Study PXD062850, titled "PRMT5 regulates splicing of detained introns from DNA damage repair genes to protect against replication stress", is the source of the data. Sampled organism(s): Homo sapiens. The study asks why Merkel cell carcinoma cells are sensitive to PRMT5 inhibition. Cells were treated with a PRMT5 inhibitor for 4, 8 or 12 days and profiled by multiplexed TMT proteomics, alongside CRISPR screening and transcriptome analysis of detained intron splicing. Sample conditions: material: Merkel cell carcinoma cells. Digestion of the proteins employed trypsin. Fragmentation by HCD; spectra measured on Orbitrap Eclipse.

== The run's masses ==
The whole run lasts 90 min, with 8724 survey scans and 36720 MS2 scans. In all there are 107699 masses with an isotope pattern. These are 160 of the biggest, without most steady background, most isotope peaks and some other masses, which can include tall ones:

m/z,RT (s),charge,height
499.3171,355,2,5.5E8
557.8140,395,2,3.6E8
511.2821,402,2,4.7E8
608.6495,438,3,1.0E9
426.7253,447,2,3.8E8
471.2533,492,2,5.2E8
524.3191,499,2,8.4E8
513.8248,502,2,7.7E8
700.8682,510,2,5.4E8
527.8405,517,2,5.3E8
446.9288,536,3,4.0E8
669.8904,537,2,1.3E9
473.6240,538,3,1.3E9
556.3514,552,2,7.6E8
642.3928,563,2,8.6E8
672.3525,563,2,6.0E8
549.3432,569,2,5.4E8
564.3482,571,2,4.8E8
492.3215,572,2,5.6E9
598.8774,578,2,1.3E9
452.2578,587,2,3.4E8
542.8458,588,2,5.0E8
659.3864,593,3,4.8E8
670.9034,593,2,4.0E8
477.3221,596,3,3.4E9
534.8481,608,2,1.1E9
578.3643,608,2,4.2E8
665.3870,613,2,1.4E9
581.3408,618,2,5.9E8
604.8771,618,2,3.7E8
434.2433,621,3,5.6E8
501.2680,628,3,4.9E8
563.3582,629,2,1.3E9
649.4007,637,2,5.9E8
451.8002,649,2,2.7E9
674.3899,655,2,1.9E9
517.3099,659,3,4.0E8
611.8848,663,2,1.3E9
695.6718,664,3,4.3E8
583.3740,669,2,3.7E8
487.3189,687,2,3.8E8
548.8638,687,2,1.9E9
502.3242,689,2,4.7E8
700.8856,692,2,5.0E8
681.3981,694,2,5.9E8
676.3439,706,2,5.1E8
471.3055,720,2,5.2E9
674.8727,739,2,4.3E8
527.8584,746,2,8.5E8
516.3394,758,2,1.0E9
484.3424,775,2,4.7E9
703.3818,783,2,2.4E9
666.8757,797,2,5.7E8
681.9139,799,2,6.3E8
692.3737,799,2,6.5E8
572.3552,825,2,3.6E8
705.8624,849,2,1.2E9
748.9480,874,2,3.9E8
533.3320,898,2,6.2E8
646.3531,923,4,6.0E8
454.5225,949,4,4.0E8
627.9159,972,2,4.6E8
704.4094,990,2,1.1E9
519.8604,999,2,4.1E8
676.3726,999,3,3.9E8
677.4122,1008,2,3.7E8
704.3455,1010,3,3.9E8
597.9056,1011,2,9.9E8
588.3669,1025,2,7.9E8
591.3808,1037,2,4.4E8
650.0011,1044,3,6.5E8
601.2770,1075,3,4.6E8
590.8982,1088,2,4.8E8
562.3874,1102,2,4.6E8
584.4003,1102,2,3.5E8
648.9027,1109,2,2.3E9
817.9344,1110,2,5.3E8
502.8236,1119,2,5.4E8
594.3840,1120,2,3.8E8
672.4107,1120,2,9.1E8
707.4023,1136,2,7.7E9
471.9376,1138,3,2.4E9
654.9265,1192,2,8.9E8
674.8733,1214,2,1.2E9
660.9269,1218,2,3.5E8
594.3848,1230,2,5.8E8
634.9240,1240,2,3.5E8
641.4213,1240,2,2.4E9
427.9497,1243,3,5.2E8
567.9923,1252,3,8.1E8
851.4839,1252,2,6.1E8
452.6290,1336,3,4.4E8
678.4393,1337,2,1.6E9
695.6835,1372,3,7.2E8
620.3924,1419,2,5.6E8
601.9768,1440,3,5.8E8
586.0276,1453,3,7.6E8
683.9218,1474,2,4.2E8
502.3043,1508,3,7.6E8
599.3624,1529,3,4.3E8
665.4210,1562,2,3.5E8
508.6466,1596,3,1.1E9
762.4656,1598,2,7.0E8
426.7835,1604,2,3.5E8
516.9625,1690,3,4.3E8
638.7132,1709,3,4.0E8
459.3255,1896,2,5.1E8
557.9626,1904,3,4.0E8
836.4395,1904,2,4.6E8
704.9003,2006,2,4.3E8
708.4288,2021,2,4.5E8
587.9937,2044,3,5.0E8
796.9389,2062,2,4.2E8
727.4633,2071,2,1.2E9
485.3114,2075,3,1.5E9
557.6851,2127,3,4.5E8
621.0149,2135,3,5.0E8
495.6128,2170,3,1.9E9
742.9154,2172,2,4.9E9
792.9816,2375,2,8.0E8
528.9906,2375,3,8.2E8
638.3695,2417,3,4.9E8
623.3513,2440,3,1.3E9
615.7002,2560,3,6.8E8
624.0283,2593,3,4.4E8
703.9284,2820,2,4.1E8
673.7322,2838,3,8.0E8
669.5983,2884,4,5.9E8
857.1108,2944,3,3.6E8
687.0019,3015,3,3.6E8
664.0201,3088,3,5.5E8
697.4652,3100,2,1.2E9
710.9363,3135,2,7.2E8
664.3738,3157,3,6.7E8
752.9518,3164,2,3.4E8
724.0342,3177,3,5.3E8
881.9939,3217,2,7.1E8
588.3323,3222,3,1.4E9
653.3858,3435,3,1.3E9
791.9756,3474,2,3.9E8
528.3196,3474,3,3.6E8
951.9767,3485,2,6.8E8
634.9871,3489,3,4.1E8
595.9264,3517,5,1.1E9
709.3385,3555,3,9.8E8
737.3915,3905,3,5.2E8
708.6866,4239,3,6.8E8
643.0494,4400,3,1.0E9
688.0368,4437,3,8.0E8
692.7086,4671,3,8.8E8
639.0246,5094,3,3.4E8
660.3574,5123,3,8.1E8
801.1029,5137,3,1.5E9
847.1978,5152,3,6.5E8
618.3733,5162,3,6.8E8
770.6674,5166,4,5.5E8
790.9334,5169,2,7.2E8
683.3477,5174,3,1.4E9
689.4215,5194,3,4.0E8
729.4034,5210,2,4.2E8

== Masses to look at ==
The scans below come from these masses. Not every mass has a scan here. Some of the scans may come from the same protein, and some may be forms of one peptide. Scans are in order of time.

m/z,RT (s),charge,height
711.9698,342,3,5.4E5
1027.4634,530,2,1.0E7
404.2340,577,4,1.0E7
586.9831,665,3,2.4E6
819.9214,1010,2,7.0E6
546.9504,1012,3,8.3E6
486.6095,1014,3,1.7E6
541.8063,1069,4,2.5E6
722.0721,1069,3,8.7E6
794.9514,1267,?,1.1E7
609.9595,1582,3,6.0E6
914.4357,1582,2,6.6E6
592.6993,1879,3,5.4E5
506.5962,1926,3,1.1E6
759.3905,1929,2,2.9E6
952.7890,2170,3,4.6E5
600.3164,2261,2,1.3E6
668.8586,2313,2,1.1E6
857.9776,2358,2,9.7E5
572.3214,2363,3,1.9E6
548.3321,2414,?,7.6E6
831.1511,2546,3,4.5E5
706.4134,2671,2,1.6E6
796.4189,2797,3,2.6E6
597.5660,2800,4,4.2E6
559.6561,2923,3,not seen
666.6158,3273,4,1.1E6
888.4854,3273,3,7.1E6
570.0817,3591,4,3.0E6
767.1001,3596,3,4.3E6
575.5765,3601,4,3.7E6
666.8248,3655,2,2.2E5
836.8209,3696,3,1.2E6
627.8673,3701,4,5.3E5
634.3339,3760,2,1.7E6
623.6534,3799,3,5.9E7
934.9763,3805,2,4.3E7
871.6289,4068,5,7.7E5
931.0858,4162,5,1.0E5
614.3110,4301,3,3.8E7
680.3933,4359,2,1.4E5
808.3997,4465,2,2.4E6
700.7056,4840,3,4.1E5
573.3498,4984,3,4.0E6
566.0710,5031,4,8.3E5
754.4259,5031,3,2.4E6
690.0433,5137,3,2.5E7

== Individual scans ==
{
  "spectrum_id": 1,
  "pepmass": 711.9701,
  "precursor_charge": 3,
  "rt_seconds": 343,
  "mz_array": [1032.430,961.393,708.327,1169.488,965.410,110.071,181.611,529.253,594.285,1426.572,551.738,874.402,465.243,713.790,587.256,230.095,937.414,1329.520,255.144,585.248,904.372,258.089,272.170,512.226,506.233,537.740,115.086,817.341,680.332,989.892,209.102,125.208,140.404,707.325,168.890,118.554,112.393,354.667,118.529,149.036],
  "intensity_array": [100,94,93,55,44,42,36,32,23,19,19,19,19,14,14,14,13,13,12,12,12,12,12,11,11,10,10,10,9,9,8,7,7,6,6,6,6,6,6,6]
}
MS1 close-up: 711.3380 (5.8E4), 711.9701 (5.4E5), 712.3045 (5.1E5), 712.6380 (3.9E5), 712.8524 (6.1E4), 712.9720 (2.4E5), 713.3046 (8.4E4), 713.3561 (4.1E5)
Candidate sequences:
1) [TMTpro]-C[Carbamidomethyl]ENPC[Carbamidomethyl]HAGSC[Carbamidomethyl]QPC[Carbamidomethyl]PR | 99%
Interpreted peaks:
110.07 imm(H)
209.10 int(HA)
230.10 int(PC[Carbamidomethyl]-CO)
255.14 y2-NH3
258.09 int(PC[Carbamidomethyl])
272.17 y2
465.24 b1
512.23 y4-NH3
529.25 y4
551.74 b6²⁺
585.25 y10²⁺
587.26 b7²⁺
594.29 b2
680.33 a3
708.33 b3
713.79 y12²⁺
817.34 y6
904.37 y7
937.41 a5
961.39 y8
965.41 b5
1032.43 y9
1169.49 y10
1329.52 y11
1426.57 y12

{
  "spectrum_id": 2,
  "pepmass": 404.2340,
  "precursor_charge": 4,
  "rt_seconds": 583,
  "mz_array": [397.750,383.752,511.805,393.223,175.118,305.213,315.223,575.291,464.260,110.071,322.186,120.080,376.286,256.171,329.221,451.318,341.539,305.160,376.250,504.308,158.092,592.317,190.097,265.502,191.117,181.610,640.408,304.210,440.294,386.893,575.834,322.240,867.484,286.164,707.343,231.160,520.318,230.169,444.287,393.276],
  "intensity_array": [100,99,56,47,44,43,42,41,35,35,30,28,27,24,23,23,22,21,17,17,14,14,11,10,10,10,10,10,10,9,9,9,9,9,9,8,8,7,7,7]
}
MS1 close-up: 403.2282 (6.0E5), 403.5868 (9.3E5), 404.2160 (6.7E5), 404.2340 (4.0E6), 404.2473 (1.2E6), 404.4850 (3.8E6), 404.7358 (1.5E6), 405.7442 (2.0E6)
Candidate sequences:
1) [TMTpro]-RPVHLDQAAFR | 99%
Interpreted peaks:
110.07 imm(H)
120.08 imm(F)
158.09 y1-NH3
175.12 y1
231.16 b1²⁺
265.50 b4³⁺
305.16 y2-NH3
305.21 intact tag
322.19 y2
329.22 b3²⁺
341.54 b6³⁺
393.22 y3
397.75 b4²⁺
464.26 y4
511.81 b6²⁺
575.29 y5-NH3
575.83 b7²⁺
592.32 y5
640.41 b3-NH3
707.34 y6

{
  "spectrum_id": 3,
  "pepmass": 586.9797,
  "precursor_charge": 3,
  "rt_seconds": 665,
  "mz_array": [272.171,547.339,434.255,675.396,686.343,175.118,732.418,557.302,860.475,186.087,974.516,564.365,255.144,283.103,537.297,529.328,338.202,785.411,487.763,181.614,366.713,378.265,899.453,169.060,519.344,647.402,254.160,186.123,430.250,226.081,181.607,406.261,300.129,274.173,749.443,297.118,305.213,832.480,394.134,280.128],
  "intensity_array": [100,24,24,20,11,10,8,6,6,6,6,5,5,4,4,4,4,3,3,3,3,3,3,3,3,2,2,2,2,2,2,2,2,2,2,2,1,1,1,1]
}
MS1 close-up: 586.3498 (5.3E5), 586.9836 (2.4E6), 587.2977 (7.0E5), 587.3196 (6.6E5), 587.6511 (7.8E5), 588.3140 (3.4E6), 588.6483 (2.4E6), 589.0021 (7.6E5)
Candidate sequences:
1) [TMTpro]-ELQGQNVEAVDPR | 99%
Interpreted peaks:
175.12 y1
186.09 int(QG)
254.16 y2-H2O
255.14 y2-NH3
272.17 y2
300.13 int(GQN)
305.21 intact tag
406.26 a1
434.26 b1
519.34 a2
529.33 b2-H2O
547.34 b2
557.30 y5
647.40 a3
675.40 b3
686.34 y6
732.42 b4
785.41 y7
832.48 a5
860.48 b5
899.45 y8
974.52 b6

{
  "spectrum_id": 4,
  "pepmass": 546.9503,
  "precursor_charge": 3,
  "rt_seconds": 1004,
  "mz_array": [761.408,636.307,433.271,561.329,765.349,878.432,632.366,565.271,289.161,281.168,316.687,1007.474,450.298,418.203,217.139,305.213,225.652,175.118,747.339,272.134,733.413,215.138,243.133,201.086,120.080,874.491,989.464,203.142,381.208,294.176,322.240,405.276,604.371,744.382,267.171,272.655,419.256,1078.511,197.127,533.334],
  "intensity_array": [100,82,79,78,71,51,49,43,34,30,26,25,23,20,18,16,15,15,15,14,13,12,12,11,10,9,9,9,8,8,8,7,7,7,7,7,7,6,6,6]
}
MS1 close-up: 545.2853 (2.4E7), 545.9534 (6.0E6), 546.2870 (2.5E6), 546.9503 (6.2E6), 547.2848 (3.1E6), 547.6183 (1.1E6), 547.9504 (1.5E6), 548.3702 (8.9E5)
Candidate sequences:
1) [TMTpro]-QQAELEAFENR | 99%
Interpreted peaks:
120.08 imm(F)
175.12 y1
201.09 int(AE)
215.14 int(EL-CO)
243.13 int(EL)
272.13 y2-NH3
289.16 y2
305.21 intact tag
405.28 a1
418.20 y3
433.27 b1
533.33 a2
561.33 b2
565.27 y4
604.37 a3
632.37 b3
636.31 y5
733.41 a4
744.38 b4-NH3
747.34 y6-H2O
761.41 b4
765.35 y6
874.49 b5
878.43 y7
989.46 y8-H2O
1007.47 y8
1078.51 y9

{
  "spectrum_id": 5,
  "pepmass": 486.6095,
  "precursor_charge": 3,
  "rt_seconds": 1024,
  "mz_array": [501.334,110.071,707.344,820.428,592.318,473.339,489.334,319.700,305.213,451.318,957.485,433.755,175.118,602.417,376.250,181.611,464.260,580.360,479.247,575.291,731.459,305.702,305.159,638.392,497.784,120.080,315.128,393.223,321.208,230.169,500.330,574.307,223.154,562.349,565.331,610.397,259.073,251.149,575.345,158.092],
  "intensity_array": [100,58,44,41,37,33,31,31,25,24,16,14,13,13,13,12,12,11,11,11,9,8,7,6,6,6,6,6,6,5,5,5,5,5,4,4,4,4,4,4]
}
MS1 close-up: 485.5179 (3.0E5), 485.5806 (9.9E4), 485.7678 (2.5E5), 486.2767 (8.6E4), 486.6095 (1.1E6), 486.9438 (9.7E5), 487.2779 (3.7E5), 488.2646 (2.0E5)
Relative to scan 2, the neutral mass is about 156.10 Da lighter. Recurring here: that scan's y1, y3, y4, y5 and y6. Shifted by that mass, divided by the ion's charge: scan 2's b4²⁺ to 319.70 (b3²⁺ here), b6²⁺ to 433.76 (b5²⁺ here), b7²⁺ to 497.78 (b6²⁺ here).
Candidate sequences:
1) [TMTpro]-PVHLDQAAFR | 99%
Interpreted peaks:
110.07 imm(H)
120.08 imm(F)
158.09 y1-NH3
175.12 y1
223.15 int(HL-CO)
251.15 int(HL)
305.16 y2-NH3
305.21 intact tag
315.13 int(DQA)
319.70 b3²⁺
393.22 y3
433.76 b5²⁺
464.26 y4
473.34 a2
479.25 y8²⁺
497.78 b6²⁺
501.33 b2
575.29 y5-NH3
592.32 y5
610.40 a3
638.39 b3
707.34 y6
820.43 y7
957.49 y8

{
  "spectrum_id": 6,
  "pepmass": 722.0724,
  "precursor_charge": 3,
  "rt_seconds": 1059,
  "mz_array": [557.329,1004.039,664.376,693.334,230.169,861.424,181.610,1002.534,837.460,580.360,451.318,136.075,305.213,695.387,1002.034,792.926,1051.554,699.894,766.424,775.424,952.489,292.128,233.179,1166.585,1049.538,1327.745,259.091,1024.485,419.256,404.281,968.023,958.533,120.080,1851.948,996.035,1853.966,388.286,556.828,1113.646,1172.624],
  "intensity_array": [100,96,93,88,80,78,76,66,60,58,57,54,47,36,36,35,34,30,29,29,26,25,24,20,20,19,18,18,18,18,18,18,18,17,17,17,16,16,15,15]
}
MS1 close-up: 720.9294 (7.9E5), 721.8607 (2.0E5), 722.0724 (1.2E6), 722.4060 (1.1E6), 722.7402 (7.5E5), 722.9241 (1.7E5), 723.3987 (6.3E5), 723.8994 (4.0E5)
Candidate sequences:
1) [TMTpro]-NK[TMTpro]FDVDAADEK[TMTpro] | 99%
Interpreted peaks:
120.08 imm(F)
305.21 intact tag
419.26 b1
451.32 y1
557.33 b4²⁺
580.36 y2
664.38 b6²⁺
695.39 y3
699.89 b7²⁺
766.42 y4
792.93 b9²⁺
837.46 y5
952.49 y6
1051.55 y7
1113.65 b4
1166.59 y8
1327.75 b6

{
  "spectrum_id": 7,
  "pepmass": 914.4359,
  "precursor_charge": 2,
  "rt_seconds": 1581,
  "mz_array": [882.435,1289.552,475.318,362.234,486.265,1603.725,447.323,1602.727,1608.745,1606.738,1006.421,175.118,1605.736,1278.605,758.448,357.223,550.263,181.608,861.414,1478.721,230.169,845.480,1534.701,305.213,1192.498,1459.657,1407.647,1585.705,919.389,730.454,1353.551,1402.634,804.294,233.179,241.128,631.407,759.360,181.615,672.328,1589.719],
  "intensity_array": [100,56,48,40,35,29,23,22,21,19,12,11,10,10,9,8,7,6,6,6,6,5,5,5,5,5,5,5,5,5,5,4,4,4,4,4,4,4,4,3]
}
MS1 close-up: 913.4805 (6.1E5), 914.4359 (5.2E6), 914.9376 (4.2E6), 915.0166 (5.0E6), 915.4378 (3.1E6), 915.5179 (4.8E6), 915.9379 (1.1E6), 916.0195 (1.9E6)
Candidate sequences:
1) [TMTpro]-GLPWSC[Carbamidomethyl]SADEVM[Oxidation]R | 99%
Interpreted peaks:
175.12 y1
305.21 intact tag
357.22 y3-CH4SO
362.23 b1
447.32 a2
475.32 b2
486.27 y4-CH4SO
550.26 y4
672.33 y6-CH4SO
730.45 a4
758.45 b4
759.36 y7-CH4SO
845.48 b5
882.44 precursor-CH4SO²⁺
919.39 y8-CH4SO
1006.42 y9-CH4SO
1192.50 y10-CH4SO
1278.61 b9
1289.55 y11-CH4SO
1353.55 y11
1402.63 y12-CH4SO
1407.65 b10

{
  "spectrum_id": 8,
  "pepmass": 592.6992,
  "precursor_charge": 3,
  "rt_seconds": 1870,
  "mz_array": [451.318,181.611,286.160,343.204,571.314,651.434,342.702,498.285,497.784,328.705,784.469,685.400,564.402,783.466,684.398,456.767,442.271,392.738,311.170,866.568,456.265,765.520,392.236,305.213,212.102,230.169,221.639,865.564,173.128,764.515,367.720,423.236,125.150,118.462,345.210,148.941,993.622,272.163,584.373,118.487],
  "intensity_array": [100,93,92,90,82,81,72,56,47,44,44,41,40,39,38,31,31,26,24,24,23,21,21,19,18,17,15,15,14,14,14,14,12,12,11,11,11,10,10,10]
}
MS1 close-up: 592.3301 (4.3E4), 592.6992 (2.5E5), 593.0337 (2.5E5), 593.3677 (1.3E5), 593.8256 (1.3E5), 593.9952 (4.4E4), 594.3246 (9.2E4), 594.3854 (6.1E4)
Candidate sequences:
1) [TMTpro]-HEIVQTLSLK[TMTpro] | 99%
Interpreted peaks:
221.64 b1²⁺
286.16 b2²⁺
305.21 intact tag
342.70 b3²⁺
392.24 b4²⁺
442.27 b1
451.32 y1
456.27 b5²⁺
497.78 b6-H2O²⁺
498.29 b6-H2O²⁺ M+1
564.40 y2
571.31 b2
651.43 y3
684.40 b3
764.52 y4
783.47 b4
865.56 y5
993.62 y6

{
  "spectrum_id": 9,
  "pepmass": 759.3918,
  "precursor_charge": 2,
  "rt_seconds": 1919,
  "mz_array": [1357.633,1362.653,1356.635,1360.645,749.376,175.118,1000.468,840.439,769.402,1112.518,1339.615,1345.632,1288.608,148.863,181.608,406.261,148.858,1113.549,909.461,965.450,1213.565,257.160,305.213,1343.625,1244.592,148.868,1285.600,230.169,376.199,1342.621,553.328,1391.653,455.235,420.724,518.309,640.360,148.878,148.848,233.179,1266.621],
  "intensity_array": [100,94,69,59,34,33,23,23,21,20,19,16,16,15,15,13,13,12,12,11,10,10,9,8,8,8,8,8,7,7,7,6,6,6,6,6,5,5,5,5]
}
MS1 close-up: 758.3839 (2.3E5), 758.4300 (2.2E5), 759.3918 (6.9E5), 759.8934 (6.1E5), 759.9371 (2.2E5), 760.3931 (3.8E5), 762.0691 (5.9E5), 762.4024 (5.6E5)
Candidate sequences:
1) [TMTpro]-TFSEAC[Carbamidomethyl]LMVR | 99%
Interpreted peaks:
175.12 y1
257.16 y2-NH3
305.21 intact tag
406.26 b1
518.31 y4
553.33 b2
640.36 b3
749.38 y6
769.40 b4
840.44 b5
965.45 y8
1000.47 b6
1112.52 y9
1113.55 b7
1244.59 b8

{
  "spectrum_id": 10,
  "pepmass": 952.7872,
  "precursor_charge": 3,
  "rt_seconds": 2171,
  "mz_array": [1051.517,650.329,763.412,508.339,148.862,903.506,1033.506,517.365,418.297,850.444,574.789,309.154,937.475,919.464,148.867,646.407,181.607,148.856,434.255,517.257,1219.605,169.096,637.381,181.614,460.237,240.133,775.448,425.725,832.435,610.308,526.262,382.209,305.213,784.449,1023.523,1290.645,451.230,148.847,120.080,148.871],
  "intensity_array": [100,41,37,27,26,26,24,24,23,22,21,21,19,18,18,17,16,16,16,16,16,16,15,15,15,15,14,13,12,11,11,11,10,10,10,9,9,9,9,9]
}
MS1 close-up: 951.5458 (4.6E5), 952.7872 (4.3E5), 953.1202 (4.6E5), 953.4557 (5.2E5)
Candidate sequences:
1) [TMTpro]-LVEEQFSSSSEEGDEDFEGK[TMTpro] | 90%
Interpreted peaks:
120.08 imm(F)
305.21 intact tag
418.30 b1
508.34 y2
517.37 b2
637.38 y3
646.41 b3
775.45 b4
784.45 y4
903.51 b5

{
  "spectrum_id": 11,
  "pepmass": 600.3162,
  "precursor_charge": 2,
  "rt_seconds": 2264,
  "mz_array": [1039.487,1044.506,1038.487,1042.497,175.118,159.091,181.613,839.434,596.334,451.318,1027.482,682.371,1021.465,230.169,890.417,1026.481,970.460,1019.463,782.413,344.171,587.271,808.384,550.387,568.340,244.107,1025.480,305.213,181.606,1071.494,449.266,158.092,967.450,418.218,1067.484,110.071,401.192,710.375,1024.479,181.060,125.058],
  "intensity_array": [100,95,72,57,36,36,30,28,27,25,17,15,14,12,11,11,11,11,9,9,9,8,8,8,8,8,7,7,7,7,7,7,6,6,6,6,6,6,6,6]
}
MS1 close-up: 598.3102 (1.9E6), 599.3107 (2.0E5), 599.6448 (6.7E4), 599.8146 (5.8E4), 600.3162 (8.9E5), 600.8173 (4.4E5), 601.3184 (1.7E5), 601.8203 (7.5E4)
Candidate sequences:
1) [TMTpro]-SGFWGWR | 99%
Interpreted peaks:
158.09 y1-NH3
159.09 imm(W)
175.12 y1
305.21 intact tag
344.17 y2-NH3
401.19 y3-NH3
418.22 y3
449.27 b2
568.34 a3
587.27 y4-NH3
596.33 b3
782.41 b4
808.38 y6
839.43 b5

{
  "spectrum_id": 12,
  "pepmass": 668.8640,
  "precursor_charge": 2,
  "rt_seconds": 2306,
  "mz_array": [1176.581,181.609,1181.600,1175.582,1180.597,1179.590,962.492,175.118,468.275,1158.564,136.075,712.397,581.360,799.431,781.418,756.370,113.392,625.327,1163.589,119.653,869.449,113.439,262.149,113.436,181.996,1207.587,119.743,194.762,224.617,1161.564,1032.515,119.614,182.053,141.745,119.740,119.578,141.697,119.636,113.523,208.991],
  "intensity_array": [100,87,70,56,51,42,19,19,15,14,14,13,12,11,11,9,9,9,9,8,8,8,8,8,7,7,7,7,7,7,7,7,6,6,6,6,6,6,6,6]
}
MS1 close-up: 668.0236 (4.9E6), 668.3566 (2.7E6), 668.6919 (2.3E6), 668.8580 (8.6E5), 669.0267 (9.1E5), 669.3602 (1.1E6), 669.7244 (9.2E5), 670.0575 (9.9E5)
Candidate sequences:
1) [TMTpro]-YIMSYISR | 99%
Interpreted peaks:
136.08 imm(Y)
175.12 y1
262.15 y2
468.28 b1
581.36 b2
625.33 y5
712.40 b3
756.37 y6
781.42 b4-H2O
799.43 b4
869.45 y7
962.49 b5

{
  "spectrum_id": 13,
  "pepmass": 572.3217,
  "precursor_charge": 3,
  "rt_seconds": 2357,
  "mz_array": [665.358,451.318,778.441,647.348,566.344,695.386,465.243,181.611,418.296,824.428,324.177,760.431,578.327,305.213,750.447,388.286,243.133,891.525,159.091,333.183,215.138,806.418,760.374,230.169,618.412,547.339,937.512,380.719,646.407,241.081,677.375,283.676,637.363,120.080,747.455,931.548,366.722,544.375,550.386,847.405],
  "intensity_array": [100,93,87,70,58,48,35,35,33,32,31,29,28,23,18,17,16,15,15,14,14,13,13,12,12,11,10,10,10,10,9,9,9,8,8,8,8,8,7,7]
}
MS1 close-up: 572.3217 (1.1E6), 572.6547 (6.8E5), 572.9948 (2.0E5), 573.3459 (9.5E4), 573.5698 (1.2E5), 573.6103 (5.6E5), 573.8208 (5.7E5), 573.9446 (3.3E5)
Candidate sequences:
1) [TMTpro]-C[Carbamidomethyl]LSILEEDK[TMTpro] | 99%
Interpreted peaks:
215.14 int(LE-CO)
243.13 int(LE)
283.68 y2²⁺
305.21 intact tag
451.32 y1
465.24 b1
566.34 y2
578.33 b2
637.36 a3
647.35 b3-H2O
665.36 b3
677.38 y3-H2O
695.39 y3
750.45 a4
760.43 b4-H2O
778.44 b4
806.42 y4-H2O
824.43 y4
891.53 b5
937.51 y5

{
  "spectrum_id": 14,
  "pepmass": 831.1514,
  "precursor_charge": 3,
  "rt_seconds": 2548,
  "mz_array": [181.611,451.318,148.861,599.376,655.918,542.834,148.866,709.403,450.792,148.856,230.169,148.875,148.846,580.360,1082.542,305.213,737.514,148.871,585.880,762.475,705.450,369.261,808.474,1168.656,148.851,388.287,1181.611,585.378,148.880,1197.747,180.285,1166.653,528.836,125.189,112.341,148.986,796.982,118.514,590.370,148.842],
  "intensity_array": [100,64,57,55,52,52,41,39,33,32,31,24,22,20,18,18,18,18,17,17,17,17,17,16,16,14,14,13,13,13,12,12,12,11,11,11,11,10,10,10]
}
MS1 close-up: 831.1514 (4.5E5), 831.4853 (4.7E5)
Candidate sequences:
1) [TMTpro]-K[TMTpro]YPSIIVNC[Carbamidomethyl]VEEK[TMTpro] | 99%
Interpreted peaks:
305.21 intact tag
369.26 b1²⁺
450.79 b2²⁺
451.32 y1
542.83 b4²⁺
580.36 y2
590.37 b5-H2O²⁺
599.38 b5²⁺
655.92 b6²⁺
705.45 b7²⁺
709.40 y3
737.51 b1
762.48 b8²⁺
808.47 y4
1082.54 y6
1181.61 y7
1197.75 b5

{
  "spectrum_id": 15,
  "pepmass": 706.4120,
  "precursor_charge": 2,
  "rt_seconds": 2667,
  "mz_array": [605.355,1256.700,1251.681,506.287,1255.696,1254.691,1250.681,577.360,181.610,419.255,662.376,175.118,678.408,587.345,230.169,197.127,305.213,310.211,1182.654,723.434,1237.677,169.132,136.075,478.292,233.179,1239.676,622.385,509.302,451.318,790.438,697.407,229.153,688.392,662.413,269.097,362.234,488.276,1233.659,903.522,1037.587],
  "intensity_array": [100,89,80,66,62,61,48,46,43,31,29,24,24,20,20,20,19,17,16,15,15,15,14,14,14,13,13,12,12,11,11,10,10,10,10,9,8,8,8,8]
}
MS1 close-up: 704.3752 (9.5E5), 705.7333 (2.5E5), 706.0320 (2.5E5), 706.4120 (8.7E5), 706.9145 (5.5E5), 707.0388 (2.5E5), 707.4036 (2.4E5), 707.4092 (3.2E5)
Candidate sequences:
1) [TMTpro]-GFITLSNLSR | 90%
Interpreted peaks:
175.12 y1
305.21 intact tag
362.23 b1
509.30 b2
622.39 b3
697.41 precursor-H2O²⁺
723.43 b4
790.44 y7
903.52 y8
1037.59 b7

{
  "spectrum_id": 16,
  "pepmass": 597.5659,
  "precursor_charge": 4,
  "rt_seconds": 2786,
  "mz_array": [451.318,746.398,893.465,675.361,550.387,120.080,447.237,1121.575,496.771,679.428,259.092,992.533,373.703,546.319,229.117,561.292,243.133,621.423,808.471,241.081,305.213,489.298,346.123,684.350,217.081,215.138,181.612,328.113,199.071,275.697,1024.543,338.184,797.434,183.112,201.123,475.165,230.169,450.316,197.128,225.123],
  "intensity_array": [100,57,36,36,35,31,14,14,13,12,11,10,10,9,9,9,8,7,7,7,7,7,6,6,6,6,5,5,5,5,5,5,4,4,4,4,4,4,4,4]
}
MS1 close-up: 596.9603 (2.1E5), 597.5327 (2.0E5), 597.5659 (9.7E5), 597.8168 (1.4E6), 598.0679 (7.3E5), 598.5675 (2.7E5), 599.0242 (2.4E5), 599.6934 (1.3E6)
Candidate sequences:
1) [TMTpro]-PSGEAFVELESEEEVK[TMTpro] | 99%
Interpreted peaks:
120.08 imm(F)
199.07 int(ES-H2O)
201.12 int(VE-CO)
215.14 int(EL-CO)
217.08 int(ES)
225.12 int(EL-H2O)
229.12 int(VE)
241.08 int(EE-H2O)
243.13 int(EL)
259.09 int(EE)
275.70 y2²⁺
305.21 intact tag
328.11 int(ESE-H2O)
346.12 int(ESE)
451.32 y1
475.17 int(ESEE)
489.30 b2
546.32 b3
550.39 y2
675.36 b4
679.43 y3
746.40 b5
808.47 y4
893.47 b6
992.53 b7
1024.54 y6
1121.58 b8

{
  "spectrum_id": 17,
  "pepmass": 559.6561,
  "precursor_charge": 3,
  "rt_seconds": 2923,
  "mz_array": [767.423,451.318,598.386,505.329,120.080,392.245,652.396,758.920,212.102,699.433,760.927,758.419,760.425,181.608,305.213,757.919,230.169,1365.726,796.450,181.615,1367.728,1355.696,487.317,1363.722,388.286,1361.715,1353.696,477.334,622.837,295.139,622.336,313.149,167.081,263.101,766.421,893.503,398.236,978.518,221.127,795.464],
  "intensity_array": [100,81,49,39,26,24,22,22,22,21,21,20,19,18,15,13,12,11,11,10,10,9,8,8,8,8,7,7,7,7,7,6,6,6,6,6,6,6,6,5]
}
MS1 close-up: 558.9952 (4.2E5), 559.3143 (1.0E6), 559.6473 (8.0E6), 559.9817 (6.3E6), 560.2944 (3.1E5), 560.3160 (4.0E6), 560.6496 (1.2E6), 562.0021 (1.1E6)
Candidate sequences:
1) [TMTpro]-SIFDPNTFK[TMTpro] | 99%
Interpreted peaks:
120.08 imm(F)
212.10 int(PN)
263.10 int(FD)
295.14 int(PNT-H2O)
305.21 intact tag
313.15 int(PNT)
392.25 b1
398.24 y4-H2O²⁺
451.32 y1
477.33 a2
487.32 b2-H2O
505.33 b2
598.39 y2
652.40 b3
699.43 y3
767.42 b4
795.46 y4-H2O
796.45 y4-NH3
893.50 y5-NH3
978.52 b6

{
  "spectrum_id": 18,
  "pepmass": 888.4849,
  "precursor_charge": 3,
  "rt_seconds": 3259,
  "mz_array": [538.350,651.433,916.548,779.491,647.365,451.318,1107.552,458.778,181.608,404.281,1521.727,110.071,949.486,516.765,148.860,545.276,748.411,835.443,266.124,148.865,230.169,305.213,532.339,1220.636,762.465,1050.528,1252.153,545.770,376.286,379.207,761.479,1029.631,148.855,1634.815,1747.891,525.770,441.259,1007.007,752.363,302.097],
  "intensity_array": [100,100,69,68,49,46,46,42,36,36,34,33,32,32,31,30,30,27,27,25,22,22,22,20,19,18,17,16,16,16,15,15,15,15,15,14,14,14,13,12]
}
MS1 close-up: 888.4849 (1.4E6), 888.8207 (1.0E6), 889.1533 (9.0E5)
Candidate sequences:
1) [TMTpro]-VQDTSNTGLGEDIIHQLSK[TMTpro] | 99%
Interpreted peaks:
110.07 imm(H)
266.12 int(HQ)
302.10 int(GED)
305.21 intact tag
376.29 a1
379.21 int(IHQ)
404.28 b1
451.32 y1
458.78 y5²⁺
532.34 b2
538.35 y2
647.37 b3
651.43 y3
748.41 b4
761.48 y4-H2O
762.47 y4-NH3
779.49 y4
835.44 b5
916.55 y5
949.49 b6
1007.01 b16²⁺
1029.63 y6
1050.53 b7
1107.55 b8
1220.64 b9
1521.73 b12
1634.82 b13
1747.89 b14

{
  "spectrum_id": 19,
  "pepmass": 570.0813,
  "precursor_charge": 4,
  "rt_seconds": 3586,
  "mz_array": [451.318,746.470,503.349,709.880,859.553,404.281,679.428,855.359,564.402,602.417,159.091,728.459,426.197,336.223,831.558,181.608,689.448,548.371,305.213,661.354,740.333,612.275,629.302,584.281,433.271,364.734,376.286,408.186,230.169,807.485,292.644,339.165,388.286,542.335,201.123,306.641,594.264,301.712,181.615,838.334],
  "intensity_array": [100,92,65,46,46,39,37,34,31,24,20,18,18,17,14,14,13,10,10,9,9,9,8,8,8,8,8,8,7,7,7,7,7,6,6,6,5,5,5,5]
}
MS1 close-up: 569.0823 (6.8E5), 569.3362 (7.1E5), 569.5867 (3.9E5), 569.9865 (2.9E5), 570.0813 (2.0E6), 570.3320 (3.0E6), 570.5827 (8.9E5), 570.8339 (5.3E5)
Candidate sequences:
1) [TMTpro]-VVVSGLPPSGSWQDLK[TMTpro] | 99%
Interpreted peaks:
159.09 imm(W)
305.21 intact tag
339.17 int(PPSG)
376.29 a1
404.28 b1
426.20 int(PPSGS)
451.32 y1
503.35 b2
564.40 y2
602.42 b3
612.28 int(PPSGSW)
661.35 y9²⁺
679.43 y3
689.45 b4
709.88 y10²⁺
728.46 b5-H2O
746.47 b5
807.49 y4
831.56 a6
859.55 b6

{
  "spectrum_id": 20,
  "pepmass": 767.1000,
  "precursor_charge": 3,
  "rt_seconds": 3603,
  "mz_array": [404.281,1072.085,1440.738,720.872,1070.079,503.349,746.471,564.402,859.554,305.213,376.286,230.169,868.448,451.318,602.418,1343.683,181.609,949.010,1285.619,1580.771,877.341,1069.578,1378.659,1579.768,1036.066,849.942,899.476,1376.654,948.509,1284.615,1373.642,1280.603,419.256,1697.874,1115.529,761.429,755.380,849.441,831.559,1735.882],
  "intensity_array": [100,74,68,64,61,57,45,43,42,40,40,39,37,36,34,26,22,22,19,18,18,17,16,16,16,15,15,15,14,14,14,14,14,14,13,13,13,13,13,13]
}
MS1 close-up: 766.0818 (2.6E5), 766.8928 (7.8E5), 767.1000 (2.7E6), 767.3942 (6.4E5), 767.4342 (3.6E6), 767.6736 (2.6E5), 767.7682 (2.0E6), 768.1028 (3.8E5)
Compared with scan 19, this peptide measures about 21.98 Da heavier. Recurring here: scan 19's b1, b2, b3, b5, b6, y1 and y2. Moved by the same mass, divided by the ion's charge: that scan's y10²⁺ to 720.87.
Candidate sequences:
1) [TMTpro]-VVVSGLPPSGSWQDLK[TMTpro] plus a sodium ion in place of a proton (+21.982 Da), site not determined | 90%
Interpreted peaks:
305.21 intact tag
376.29 a1
404.28 b1
451.32 y1
503.35 b2
564.40 y2
602.42 b3
720.87 y10²⁺
746.47 b5
761.43 precursor-NH3³⁺
831.56 a6
849.44 y13²⁺
849.94 y13²⁺ M+1
859.55 b6
948.51 y15²⁺
949.01 y15²⁺ M+1
1343.68 y9
1440.74 y10
1697.87 y13
1735.88 b14

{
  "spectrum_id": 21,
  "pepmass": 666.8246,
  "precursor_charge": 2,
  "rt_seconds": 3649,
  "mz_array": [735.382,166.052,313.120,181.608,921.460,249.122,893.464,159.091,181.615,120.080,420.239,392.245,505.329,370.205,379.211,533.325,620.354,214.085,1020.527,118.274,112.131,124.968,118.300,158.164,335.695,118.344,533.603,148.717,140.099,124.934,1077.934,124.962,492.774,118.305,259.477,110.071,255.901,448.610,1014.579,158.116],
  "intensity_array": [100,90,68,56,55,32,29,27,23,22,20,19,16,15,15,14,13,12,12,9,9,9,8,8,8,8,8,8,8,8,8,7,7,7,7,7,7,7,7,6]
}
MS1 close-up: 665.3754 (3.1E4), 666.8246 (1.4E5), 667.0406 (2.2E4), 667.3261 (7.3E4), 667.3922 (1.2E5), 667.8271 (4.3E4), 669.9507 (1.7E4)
Candidate sequences:
1) [TMTpro]-SIDDWVFM[Oxidation] | 99%
Interpreted peaks:
120.08 imm(F)
159.09 imm(W)
166.05 y1
249.12 y2-CH4SO
313.12 y2
392.25 b1
505.33 b2
620.35 b3
735.38 b4
893.46 a5
921.46 b5
1020.53 b6

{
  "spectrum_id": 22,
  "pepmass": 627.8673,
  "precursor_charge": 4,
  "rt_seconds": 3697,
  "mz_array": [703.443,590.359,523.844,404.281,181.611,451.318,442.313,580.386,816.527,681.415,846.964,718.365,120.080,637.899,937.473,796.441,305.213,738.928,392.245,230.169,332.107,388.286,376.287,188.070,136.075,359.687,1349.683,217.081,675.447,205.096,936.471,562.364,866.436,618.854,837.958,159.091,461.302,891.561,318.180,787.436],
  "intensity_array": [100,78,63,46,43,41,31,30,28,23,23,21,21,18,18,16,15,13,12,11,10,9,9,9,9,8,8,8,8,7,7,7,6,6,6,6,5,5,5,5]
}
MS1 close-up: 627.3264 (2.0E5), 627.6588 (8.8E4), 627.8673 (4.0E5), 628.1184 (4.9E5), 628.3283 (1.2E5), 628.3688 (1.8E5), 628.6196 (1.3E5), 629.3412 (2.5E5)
Candidate sequences:
1) [TMTpro]-VWILTDDSDIYK[TMTpro]K[TMTpro] | 99%
Interpreted peaks:
136.08 imm(Y)
159.09 imm(W)
217.08 int(TD)
305.21 intact tag
332.11 int(TDD)
376.29 a1
404.28 b1
442.31 y2²⁺
451.32 y1
523.84 y3²⁺
562.36 a2
580.39 y4²⁺
590.36 b2
637.90 y5²⁺
675.45 a3
681.42 y6²⁺
703.44 b3
738.93 y7²⁺
787.44 y8-H2O²⁺
796.44 y8²⁺
816.53 b4
837.96 y9-H2O²⁺
846.96 y9²⁺
1349.68 b9

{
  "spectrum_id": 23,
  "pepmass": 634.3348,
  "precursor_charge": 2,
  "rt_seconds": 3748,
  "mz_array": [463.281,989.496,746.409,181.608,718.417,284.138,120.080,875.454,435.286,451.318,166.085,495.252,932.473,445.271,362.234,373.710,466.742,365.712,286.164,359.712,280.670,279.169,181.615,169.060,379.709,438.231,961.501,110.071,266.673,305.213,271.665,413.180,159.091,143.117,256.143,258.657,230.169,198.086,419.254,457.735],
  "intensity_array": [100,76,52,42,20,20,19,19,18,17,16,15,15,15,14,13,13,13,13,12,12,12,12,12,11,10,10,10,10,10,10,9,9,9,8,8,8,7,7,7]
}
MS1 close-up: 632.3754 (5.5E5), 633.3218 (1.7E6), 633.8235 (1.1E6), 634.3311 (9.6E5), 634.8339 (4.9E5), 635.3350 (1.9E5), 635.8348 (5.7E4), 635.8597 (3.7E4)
Candidate sequences:
1) [TMTpro]-GTPWEGGLF | 99%
Interpreted peaks:
120.08 imm(F)
159.09 imm(W)
166.09 y1
256.14 int(PW-CO)
279.17 y2
284.14 int(PW)
305.21 intact tag
362.23 b1
413.18 int(PWE)
435.29 a2
445.27 b2-H2O
463.28 b2
718.42 a4
746.41 b4
875.45 b5
932.47 b6
961.50 a7
989.50 b7

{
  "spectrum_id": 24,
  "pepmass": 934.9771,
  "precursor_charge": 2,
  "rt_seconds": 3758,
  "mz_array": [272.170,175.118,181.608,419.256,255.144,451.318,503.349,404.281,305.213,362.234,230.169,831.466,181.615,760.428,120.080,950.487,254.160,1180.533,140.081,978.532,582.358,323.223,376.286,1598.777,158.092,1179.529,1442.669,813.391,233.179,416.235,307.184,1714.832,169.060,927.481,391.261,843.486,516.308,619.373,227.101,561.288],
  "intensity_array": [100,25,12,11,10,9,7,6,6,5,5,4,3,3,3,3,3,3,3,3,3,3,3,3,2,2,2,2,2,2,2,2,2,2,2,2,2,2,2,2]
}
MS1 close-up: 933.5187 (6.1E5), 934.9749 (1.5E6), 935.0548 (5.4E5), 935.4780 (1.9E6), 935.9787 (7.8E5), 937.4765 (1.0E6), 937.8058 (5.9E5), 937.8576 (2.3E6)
Candidate sequences:
1) [TMTpro]-GGPPFAFVEFEDPR | 99%
Interpreted peaks:
120.08 imm(F)
158.09 y1-NH3
175.12 y1
254.16 y2-H2O
255.14 y2-NH3
272.17 y2
305.21 intact tag
362.23 b1
391.26 a2
419.26 b2
516.31 b3
760.43 b5
831.47 b6
978.53 b7

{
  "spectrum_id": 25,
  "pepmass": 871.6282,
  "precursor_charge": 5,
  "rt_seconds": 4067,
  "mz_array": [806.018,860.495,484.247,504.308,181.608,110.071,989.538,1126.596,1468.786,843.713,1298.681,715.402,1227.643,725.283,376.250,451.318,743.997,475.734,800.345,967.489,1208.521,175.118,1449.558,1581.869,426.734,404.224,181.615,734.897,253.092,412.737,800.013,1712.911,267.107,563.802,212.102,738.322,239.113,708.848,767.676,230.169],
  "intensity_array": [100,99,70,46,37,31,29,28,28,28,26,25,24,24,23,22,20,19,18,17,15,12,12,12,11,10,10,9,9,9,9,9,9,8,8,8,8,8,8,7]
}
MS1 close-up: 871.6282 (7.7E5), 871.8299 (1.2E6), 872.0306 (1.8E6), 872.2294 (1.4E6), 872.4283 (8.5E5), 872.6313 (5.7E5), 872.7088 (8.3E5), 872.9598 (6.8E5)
Candidate sequences:
1) [TMTpro]-AQPNHDPNTHHC[Carbamidomethyl]LC[Carbamidomethyl]GADADLIMLGLATHEPNFTIIR | 99%
Interpreted peaks:
110.07 imm(H)
175.12 y1
212.10 int(PN)
239.11 int(TH)
253.09 int(HD)
267.11 int(HE)
376.25 b1
426.73 b5²⁺
475.73 b6-NH3²⁺
484.25 b6²⁺
504.31 b2
563.80 y9²⁺
708.85 b10²⁺
715.40 b4
734.90 y13²⁺
744.00 b17³⁺
767.68 b18³⁺
806.02 b19³⁺
843.71 b20³⁺
860.50 y7
967.49 b6
989.54 y8
1126.60 y9
1208.52 b19²⁺
1227.64 y10
1298.68 y11
1468.79 y13
1581.87 y14
1712.91 y15

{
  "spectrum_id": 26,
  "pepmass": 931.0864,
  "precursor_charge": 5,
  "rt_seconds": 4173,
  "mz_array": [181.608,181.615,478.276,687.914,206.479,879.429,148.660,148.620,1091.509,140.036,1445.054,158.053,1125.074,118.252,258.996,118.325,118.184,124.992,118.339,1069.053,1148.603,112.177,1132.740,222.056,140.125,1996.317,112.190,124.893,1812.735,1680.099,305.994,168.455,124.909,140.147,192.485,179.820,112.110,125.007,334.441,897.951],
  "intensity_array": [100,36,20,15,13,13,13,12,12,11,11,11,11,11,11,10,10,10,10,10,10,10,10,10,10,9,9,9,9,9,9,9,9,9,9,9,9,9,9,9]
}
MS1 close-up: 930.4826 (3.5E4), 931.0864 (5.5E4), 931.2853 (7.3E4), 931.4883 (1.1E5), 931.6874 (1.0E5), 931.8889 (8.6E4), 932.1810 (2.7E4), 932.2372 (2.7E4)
Candidate sequences:
1) [TMTpro]-YVEVFK[TMTpro]SNSVEMDWVLK[TMTpro]HTGPNSPDTANDGFVR | 60%
Interpreted peaks:
478.28 y4
687.91 b6²⁺
879.43 y8
1069.05 b13²⁺
1091.51 y10

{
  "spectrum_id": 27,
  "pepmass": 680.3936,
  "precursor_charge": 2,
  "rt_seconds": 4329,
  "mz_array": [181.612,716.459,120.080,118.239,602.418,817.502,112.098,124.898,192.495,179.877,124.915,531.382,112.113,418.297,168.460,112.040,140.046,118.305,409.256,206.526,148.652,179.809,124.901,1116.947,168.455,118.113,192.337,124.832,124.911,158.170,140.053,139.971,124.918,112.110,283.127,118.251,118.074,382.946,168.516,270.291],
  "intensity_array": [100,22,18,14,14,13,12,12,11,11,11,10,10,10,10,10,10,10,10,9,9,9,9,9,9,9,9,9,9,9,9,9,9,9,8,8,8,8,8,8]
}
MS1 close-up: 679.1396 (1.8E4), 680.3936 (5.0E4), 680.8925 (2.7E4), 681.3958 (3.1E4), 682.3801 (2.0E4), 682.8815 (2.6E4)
Candidate sequences:
1) [TMTpro]-ILANTFITY | 99%
Interpreted peaks:
120.08 imm(F)
283.13 y2
418.30 b1
531.38 b2
602.42 b3
716.46 b4
817.50 b5

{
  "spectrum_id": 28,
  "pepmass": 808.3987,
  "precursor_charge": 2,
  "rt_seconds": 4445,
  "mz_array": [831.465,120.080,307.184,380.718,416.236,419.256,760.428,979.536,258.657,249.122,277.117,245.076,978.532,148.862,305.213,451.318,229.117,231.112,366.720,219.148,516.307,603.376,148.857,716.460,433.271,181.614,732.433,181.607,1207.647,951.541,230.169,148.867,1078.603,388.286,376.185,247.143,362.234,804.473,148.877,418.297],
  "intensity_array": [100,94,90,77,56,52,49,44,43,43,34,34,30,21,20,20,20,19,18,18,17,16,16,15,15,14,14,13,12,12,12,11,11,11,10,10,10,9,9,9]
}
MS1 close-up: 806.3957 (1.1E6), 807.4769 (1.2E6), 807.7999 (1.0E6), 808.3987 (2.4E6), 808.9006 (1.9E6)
Compared with scan 24, this peptide measures about 253.16 Da lighter. Shared peaks include scan 24's b1, b2, b3, b5, b6 and b7.
Candidate sequences:
1) [TMTpro]-GGPPFAFVEFED | 99%
Interpreted peaks:
120.08 imm(F)
245.08 y2-H2O
305.21 intact tag
362.23 b1
376.19 int(FVE)
419.26 b2
516.31 b3
732.43 a5
760.43 b5
831.47 b6
978.53 b7

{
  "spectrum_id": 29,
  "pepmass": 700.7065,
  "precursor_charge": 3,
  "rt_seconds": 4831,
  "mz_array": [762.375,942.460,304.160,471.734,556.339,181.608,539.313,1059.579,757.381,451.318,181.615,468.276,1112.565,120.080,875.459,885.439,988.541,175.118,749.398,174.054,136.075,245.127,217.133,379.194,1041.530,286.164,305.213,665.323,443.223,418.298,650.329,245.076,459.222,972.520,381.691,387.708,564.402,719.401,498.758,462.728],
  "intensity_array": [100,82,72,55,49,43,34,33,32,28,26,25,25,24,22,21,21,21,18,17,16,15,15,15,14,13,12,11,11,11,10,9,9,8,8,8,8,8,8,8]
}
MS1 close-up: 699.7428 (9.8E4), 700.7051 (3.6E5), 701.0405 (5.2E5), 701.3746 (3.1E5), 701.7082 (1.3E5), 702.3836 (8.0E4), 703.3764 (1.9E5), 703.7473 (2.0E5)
Candidate sequences:
1) [TMTpro]-YAW[Dioxidation]QGVALLPFVDER | 90%
Interpreted peaks:
120.08 imm(F)
136.08 imm(Y)
175.12 y1
217.13 int(PF-CO)
245.08 int(DE)
245.13 int(PF)
304.16 y2
305.21 intact tag
381.69 y6²⁺
459.22 int(PFVD)
468.28 b1
539.31 b2
665.32 y5
757.38 b3
762.38 y6
875.46 y7
885.44 b4
942.46 b5
988.54 y8
1041.53 b6
1059.58 y9
1112.57 b7

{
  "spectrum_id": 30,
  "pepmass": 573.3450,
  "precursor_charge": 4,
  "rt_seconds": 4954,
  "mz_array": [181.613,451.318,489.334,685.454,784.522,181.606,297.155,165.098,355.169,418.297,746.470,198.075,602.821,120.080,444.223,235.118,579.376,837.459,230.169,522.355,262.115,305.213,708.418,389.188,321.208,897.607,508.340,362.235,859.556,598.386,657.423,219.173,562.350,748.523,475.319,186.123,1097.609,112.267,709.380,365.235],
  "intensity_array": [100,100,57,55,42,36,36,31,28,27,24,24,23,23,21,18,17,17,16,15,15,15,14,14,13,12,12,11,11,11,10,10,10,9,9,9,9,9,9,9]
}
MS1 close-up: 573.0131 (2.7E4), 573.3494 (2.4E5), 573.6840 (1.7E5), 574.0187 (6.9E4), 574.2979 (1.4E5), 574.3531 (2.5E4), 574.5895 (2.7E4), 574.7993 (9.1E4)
Candidate sequences:
1) [TMTpro]-LAPVVIPAQFLEEQK[TMTpro] | 99%
Interpreted peaks:
120.08 imm(F)
297.16 int(PAQ)
305.21 intact tag
418.30 b1
444.22 int(PAQF)
451.32 y1
489.33 b2
562.35 y2-NH3
579.38 y2
685.45 b4
708.42 y3
784.52 b5
837.46 y4
897.61 b6
1097.61 y6

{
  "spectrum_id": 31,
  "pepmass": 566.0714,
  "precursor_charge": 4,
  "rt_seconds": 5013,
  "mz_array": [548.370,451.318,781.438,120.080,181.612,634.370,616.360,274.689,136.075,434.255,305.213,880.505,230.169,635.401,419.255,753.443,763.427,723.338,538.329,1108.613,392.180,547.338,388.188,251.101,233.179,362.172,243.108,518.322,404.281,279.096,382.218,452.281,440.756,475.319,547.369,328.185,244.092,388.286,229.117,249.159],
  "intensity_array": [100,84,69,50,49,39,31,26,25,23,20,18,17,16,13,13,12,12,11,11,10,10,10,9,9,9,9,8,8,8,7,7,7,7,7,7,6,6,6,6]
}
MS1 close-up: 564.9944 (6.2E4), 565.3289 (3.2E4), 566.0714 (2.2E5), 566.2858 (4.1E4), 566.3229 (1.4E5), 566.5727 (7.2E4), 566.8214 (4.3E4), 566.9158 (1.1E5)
Candidate sequences:
1) [TMTpro]-ELSFVLDYINQSPK[TMTpro] | 99%
Interpreted peaks:
120.08 imm(F)
136.08 imm(Y)
229.12 int(LD)
243.11 int(NQ)
251.10 int(DY-CO)
274.69 y2²⁺
279.10 int(DY)
305.21 intact tag
328.19 int(VLD)
392.18 int(LDY)
434.26 b1
451.32 y1
547.34 b2
548.37 y2
616.36 b3-H2O
634.37 b3
635.40 y3
753.44 a4
763.43 b4-H2O
781.44 b4
880.51 b5
1108.61 b7

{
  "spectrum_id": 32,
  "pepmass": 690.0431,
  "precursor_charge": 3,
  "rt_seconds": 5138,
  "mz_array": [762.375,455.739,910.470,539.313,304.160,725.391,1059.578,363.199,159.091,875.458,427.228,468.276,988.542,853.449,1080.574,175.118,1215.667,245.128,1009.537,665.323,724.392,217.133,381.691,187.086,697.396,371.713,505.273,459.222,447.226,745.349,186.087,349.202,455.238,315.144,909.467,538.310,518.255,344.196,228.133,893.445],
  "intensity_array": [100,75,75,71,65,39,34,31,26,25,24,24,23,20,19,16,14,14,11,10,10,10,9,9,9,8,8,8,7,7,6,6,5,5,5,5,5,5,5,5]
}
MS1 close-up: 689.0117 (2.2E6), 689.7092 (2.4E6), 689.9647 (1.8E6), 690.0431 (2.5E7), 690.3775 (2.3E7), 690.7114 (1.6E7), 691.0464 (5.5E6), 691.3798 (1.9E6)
Relative to scan 29, this peptide measures about 31.99 Da lighter. Shared peaks include scan 29's y1, y2, y5, y6, y6²⁺, y7, y8 and y9. Moved by the same mass: scan 29's b3 to 725.39, b4 to 853.45, b5 to 910.47, b6 to 1009.54, b7 to 1080.57.
Candidate sequences:
1) [TMTpro]-YAWQGVALLPFVDER | 99%
Interpreted peaks:
159.09 imm(W)
175.12 y1
186.09 int(QG)
217.13 int(PF-CO)
228.13 int(GVA)
245.13 int(PF)
304.16 y2
315.14 int(WQ)
344.20 int(PFV)
381.69 y6²⁺
459.22 int(PFVD)
468.28 b1
518.26 y4
539.31 b2
665.32 y5
697.40 a3
725.39 b3
745.35 y6-NH3
762.38 y6
853.45 b4
875.46 y7
893.45 b5-NH3
910.47 b5
988.54 y8
1009.54 b6
1059.58 y9
1080.57 b7
1215.67 y11

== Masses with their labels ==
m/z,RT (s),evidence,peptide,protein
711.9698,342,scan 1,[TMTpro]-C[Carbamidomethyl]ENPC[Carbamidomethyl]HAGSC[Carbamidomethyl]QPC[Carbamidomethyl]PR,NFXL1
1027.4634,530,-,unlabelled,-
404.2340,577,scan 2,[TMTpro]-RPVHLDQAAFR,XRN2
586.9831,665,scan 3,[TMTpro]-ELQGQNVEAVDPR,ANKRD13A
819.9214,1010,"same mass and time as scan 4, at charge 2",[TMTpro]-QQAELEAFENR,NFXL1
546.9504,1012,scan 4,[TMTpro]-QQAELEAFENR,NFXL1
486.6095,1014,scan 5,[TMTpro]-PVHLDQAAFR,XRN2
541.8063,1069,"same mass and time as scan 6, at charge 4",[TMTpro]-NK[TMTpro]FDVDAADEK[TMTpro],XRN2
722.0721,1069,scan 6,[TMTpro]-NK[TMTpro]FDVDAADEK[TMTpro],XRN2
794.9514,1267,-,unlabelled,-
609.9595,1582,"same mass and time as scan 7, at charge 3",[TMTpro]-GLPWSC[Carbamidomethyl]SADEVM[Oxidation]R,HNRNPH2
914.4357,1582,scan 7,[TMTpro]-GLPWSC[Carbamidomethyl]SADEVM[Oxidation]R,HNRNPH2
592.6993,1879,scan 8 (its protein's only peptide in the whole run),[TMTpro]-HEIVQTLSLK[TMTpro],SELENBP1 (rests on one peptide)
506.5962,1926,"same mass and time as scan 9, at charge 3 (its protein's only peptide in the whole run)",[TMTpro]-TFSEAC[Carbamidomethyl]LMVR,DAP3 (rests on one peptide)
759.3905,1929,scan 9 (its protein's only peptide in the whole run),[TMTpro]-TFSEAC[Carbamidomethyl]LMVR,DAP3 (rests on one peptide)
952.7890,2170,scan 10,[TMTpro]-LVEEQFSSSSEEGDEDFEGK[TMTpro],NFXL1
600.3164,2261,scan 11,[TMTpro]-SGFWGWR,ANKRD13A
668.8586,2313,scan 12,[TMTpro]-YIMSYISR,MYO1E
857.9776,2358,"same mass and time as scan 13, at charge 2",[TMTpro]-C[Carbamidomethyl]LSILEEDK[TMTpro],UBE2I
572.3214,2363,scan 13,[TMTpro]-C[Carbamidomethyl]LSILEEDK[TMTpro],UBE2I
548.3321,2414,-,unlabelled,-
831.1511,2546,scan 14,[TMTpro]-K[TMTpro]YPSIIVNC[Carbamidomethyl]VEEK[TMTpro],XRN2
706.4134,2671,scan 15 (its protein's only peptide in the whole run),[TMTpro]-GFITLSNLSR,FIZ1 (rests on one peptide)
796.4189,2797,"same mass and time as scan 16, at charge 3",[TMTpro]-PSGEAFVELESEEEVK[TMTpro],HNRNPH2
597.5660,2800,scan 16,[TMTpro]-PSGEAFVELESEEEVK[TMTpro],HNRNPH2
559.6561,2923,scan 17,[TMTpro]-SIFDPNTFK[TMTpro],DLG5
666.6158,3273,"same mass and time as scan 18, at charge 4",[TMTpro]-VQDTSNTGLGEDIIHQLSK[TMTpro],WDR75
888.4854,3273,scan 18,[TMTpro]-VQDTSNTGLGEDIIHQLSK[TMTpro],WDR75
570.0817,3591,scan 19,[TMTpro]-VVVSGLPPSGSWQDLK[TMTpro],SRSF1
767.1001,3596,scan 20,[TMTpro]-VVVSGLPPSGSWQDLK[TMTpro] with a sodium ion in place of a proton (+21.982 Da); the site is not settled,SRSF1
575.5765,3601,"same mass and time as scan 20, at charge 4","[TMTpro]-VVVSGLPPSGSWQDLK[TMTpro], carrying a sodium ion in place of a proton (+21.982 Da) at an undetermined site",SRSF1
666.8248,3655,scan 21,[TMTpro]-SIDDWVFM[Oxidation],XRN2
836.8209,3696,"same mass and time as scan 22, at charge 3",[TMTpro]-VWILTDDSDIYK[TMTpro]K[TMTpro],WDR75
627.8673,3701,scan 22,[TMTpro]-VWILTDDSDIYK[TMTpro]K[TMTpro],WDR75
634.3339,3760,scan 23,[TMTpro]-GTPWEGGLF,UBE2I
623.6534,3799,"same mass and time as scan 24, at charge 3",[TMTpro]-GGPPFAFVEFEDPR,SRSF1
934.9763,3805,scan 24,[TMTpro]-GGPPFAFVEFEDPR,SRSF1
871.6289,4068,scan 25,[TMTpro]-AQPNHDPNTHHC[Carbamidomethyl]LC[Carbamidomethyl]GADADLIMLGLATHEPNFTIIR,XRN2
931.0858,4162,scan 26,[TMTpro]-YVEVFK[TMTpro]SNSVEMDWVLK[TMTpro]HTGPNSPDTANDGFVR (uncertain),"HNRNPH2, if the peptide is right"
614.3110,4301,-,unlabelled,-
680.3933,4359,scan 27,[TMTpro]-ILANTFITY,NFXL1
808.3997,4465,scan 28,[TMTpro]-GGPPFAFVEFED,SRSF1
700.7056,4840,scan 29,[TMTpro]-YAW[Dioxidation]QGVALLPFVDER,XRN2
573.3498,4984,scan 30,[TMTpro]-LAPVVIPAQFLEEQK[TMTpro],DLG5
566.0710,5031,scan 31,[TMTpro]-ELSFVLDYINQSPK[TMTpro],WDR75
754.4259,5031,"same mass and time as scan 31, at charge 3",[TMTpro]-ELSFVLDYINQSPK[TMTpro],WDR75
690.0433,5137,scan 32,[TMTpro]-YAWQGVALLPFVDER,XRN2

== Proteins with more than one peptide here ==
- Scans 1, 4, 10 and 27: 4 peptides of NF-X1-type zinc finger protein NFXL1 (NFXL1, Q6ZNB6). These scans cover residues 100-119, 123-131, 323-337 and 853-863 of its 911 residues.
- Scans 2, 5, 6, 14, 21, 25, 29 and 32: 7 peptides of 5'-3' exoribonuclease 2 (XRN2, Q9H0D6). These scans cover residues 13-25, 217-252, 331-338, 523-533, 642-656 and 806-816 of its 950 residues.
- Scans 3 and 11: 2 peptides of Ankyrin repeat domain-containing protein 13A (ANKRD13A, Q8IZ07). These scans cover residues 28-40 and 248-254 of its 590 residues.
- Scans 7 and 16: 2 peptides of Heterogeneous nuclear ribonucleoprotein H2 (HNRNPH2, P55795). These scans cover residues 17-29 and 53-68 of its 449 residues. Scan 26 may belong here too.
- Scans 13 and 23: 2 peptides of SUMO-conjugating enzyme UBC9 (UBE2I, P63279). These scans cover residues 50-58 and 93-101 of its 158 residues.
- Scans 17 and 30: 2 peptides of Disks large homolog 5 (DLG5, Q8TDM6). These scans cover residues 972-980 and 1123-1137 of its 1919 residues.
- Scans 18, 22 and 31: 3 peptides of WD repeat-containing protein 75 (WDR75, Q8IWA0). These scans cover residues 146-159, 472-484 and 792-810 of its 830 residues.
- Scans 19, 20, 24 and 28: 3 peptides of Serine/arginine-rich splicing factor 1 (SRSF1, Q07955). These scans cover residues 52-65 and 123-138 of its 248 residues.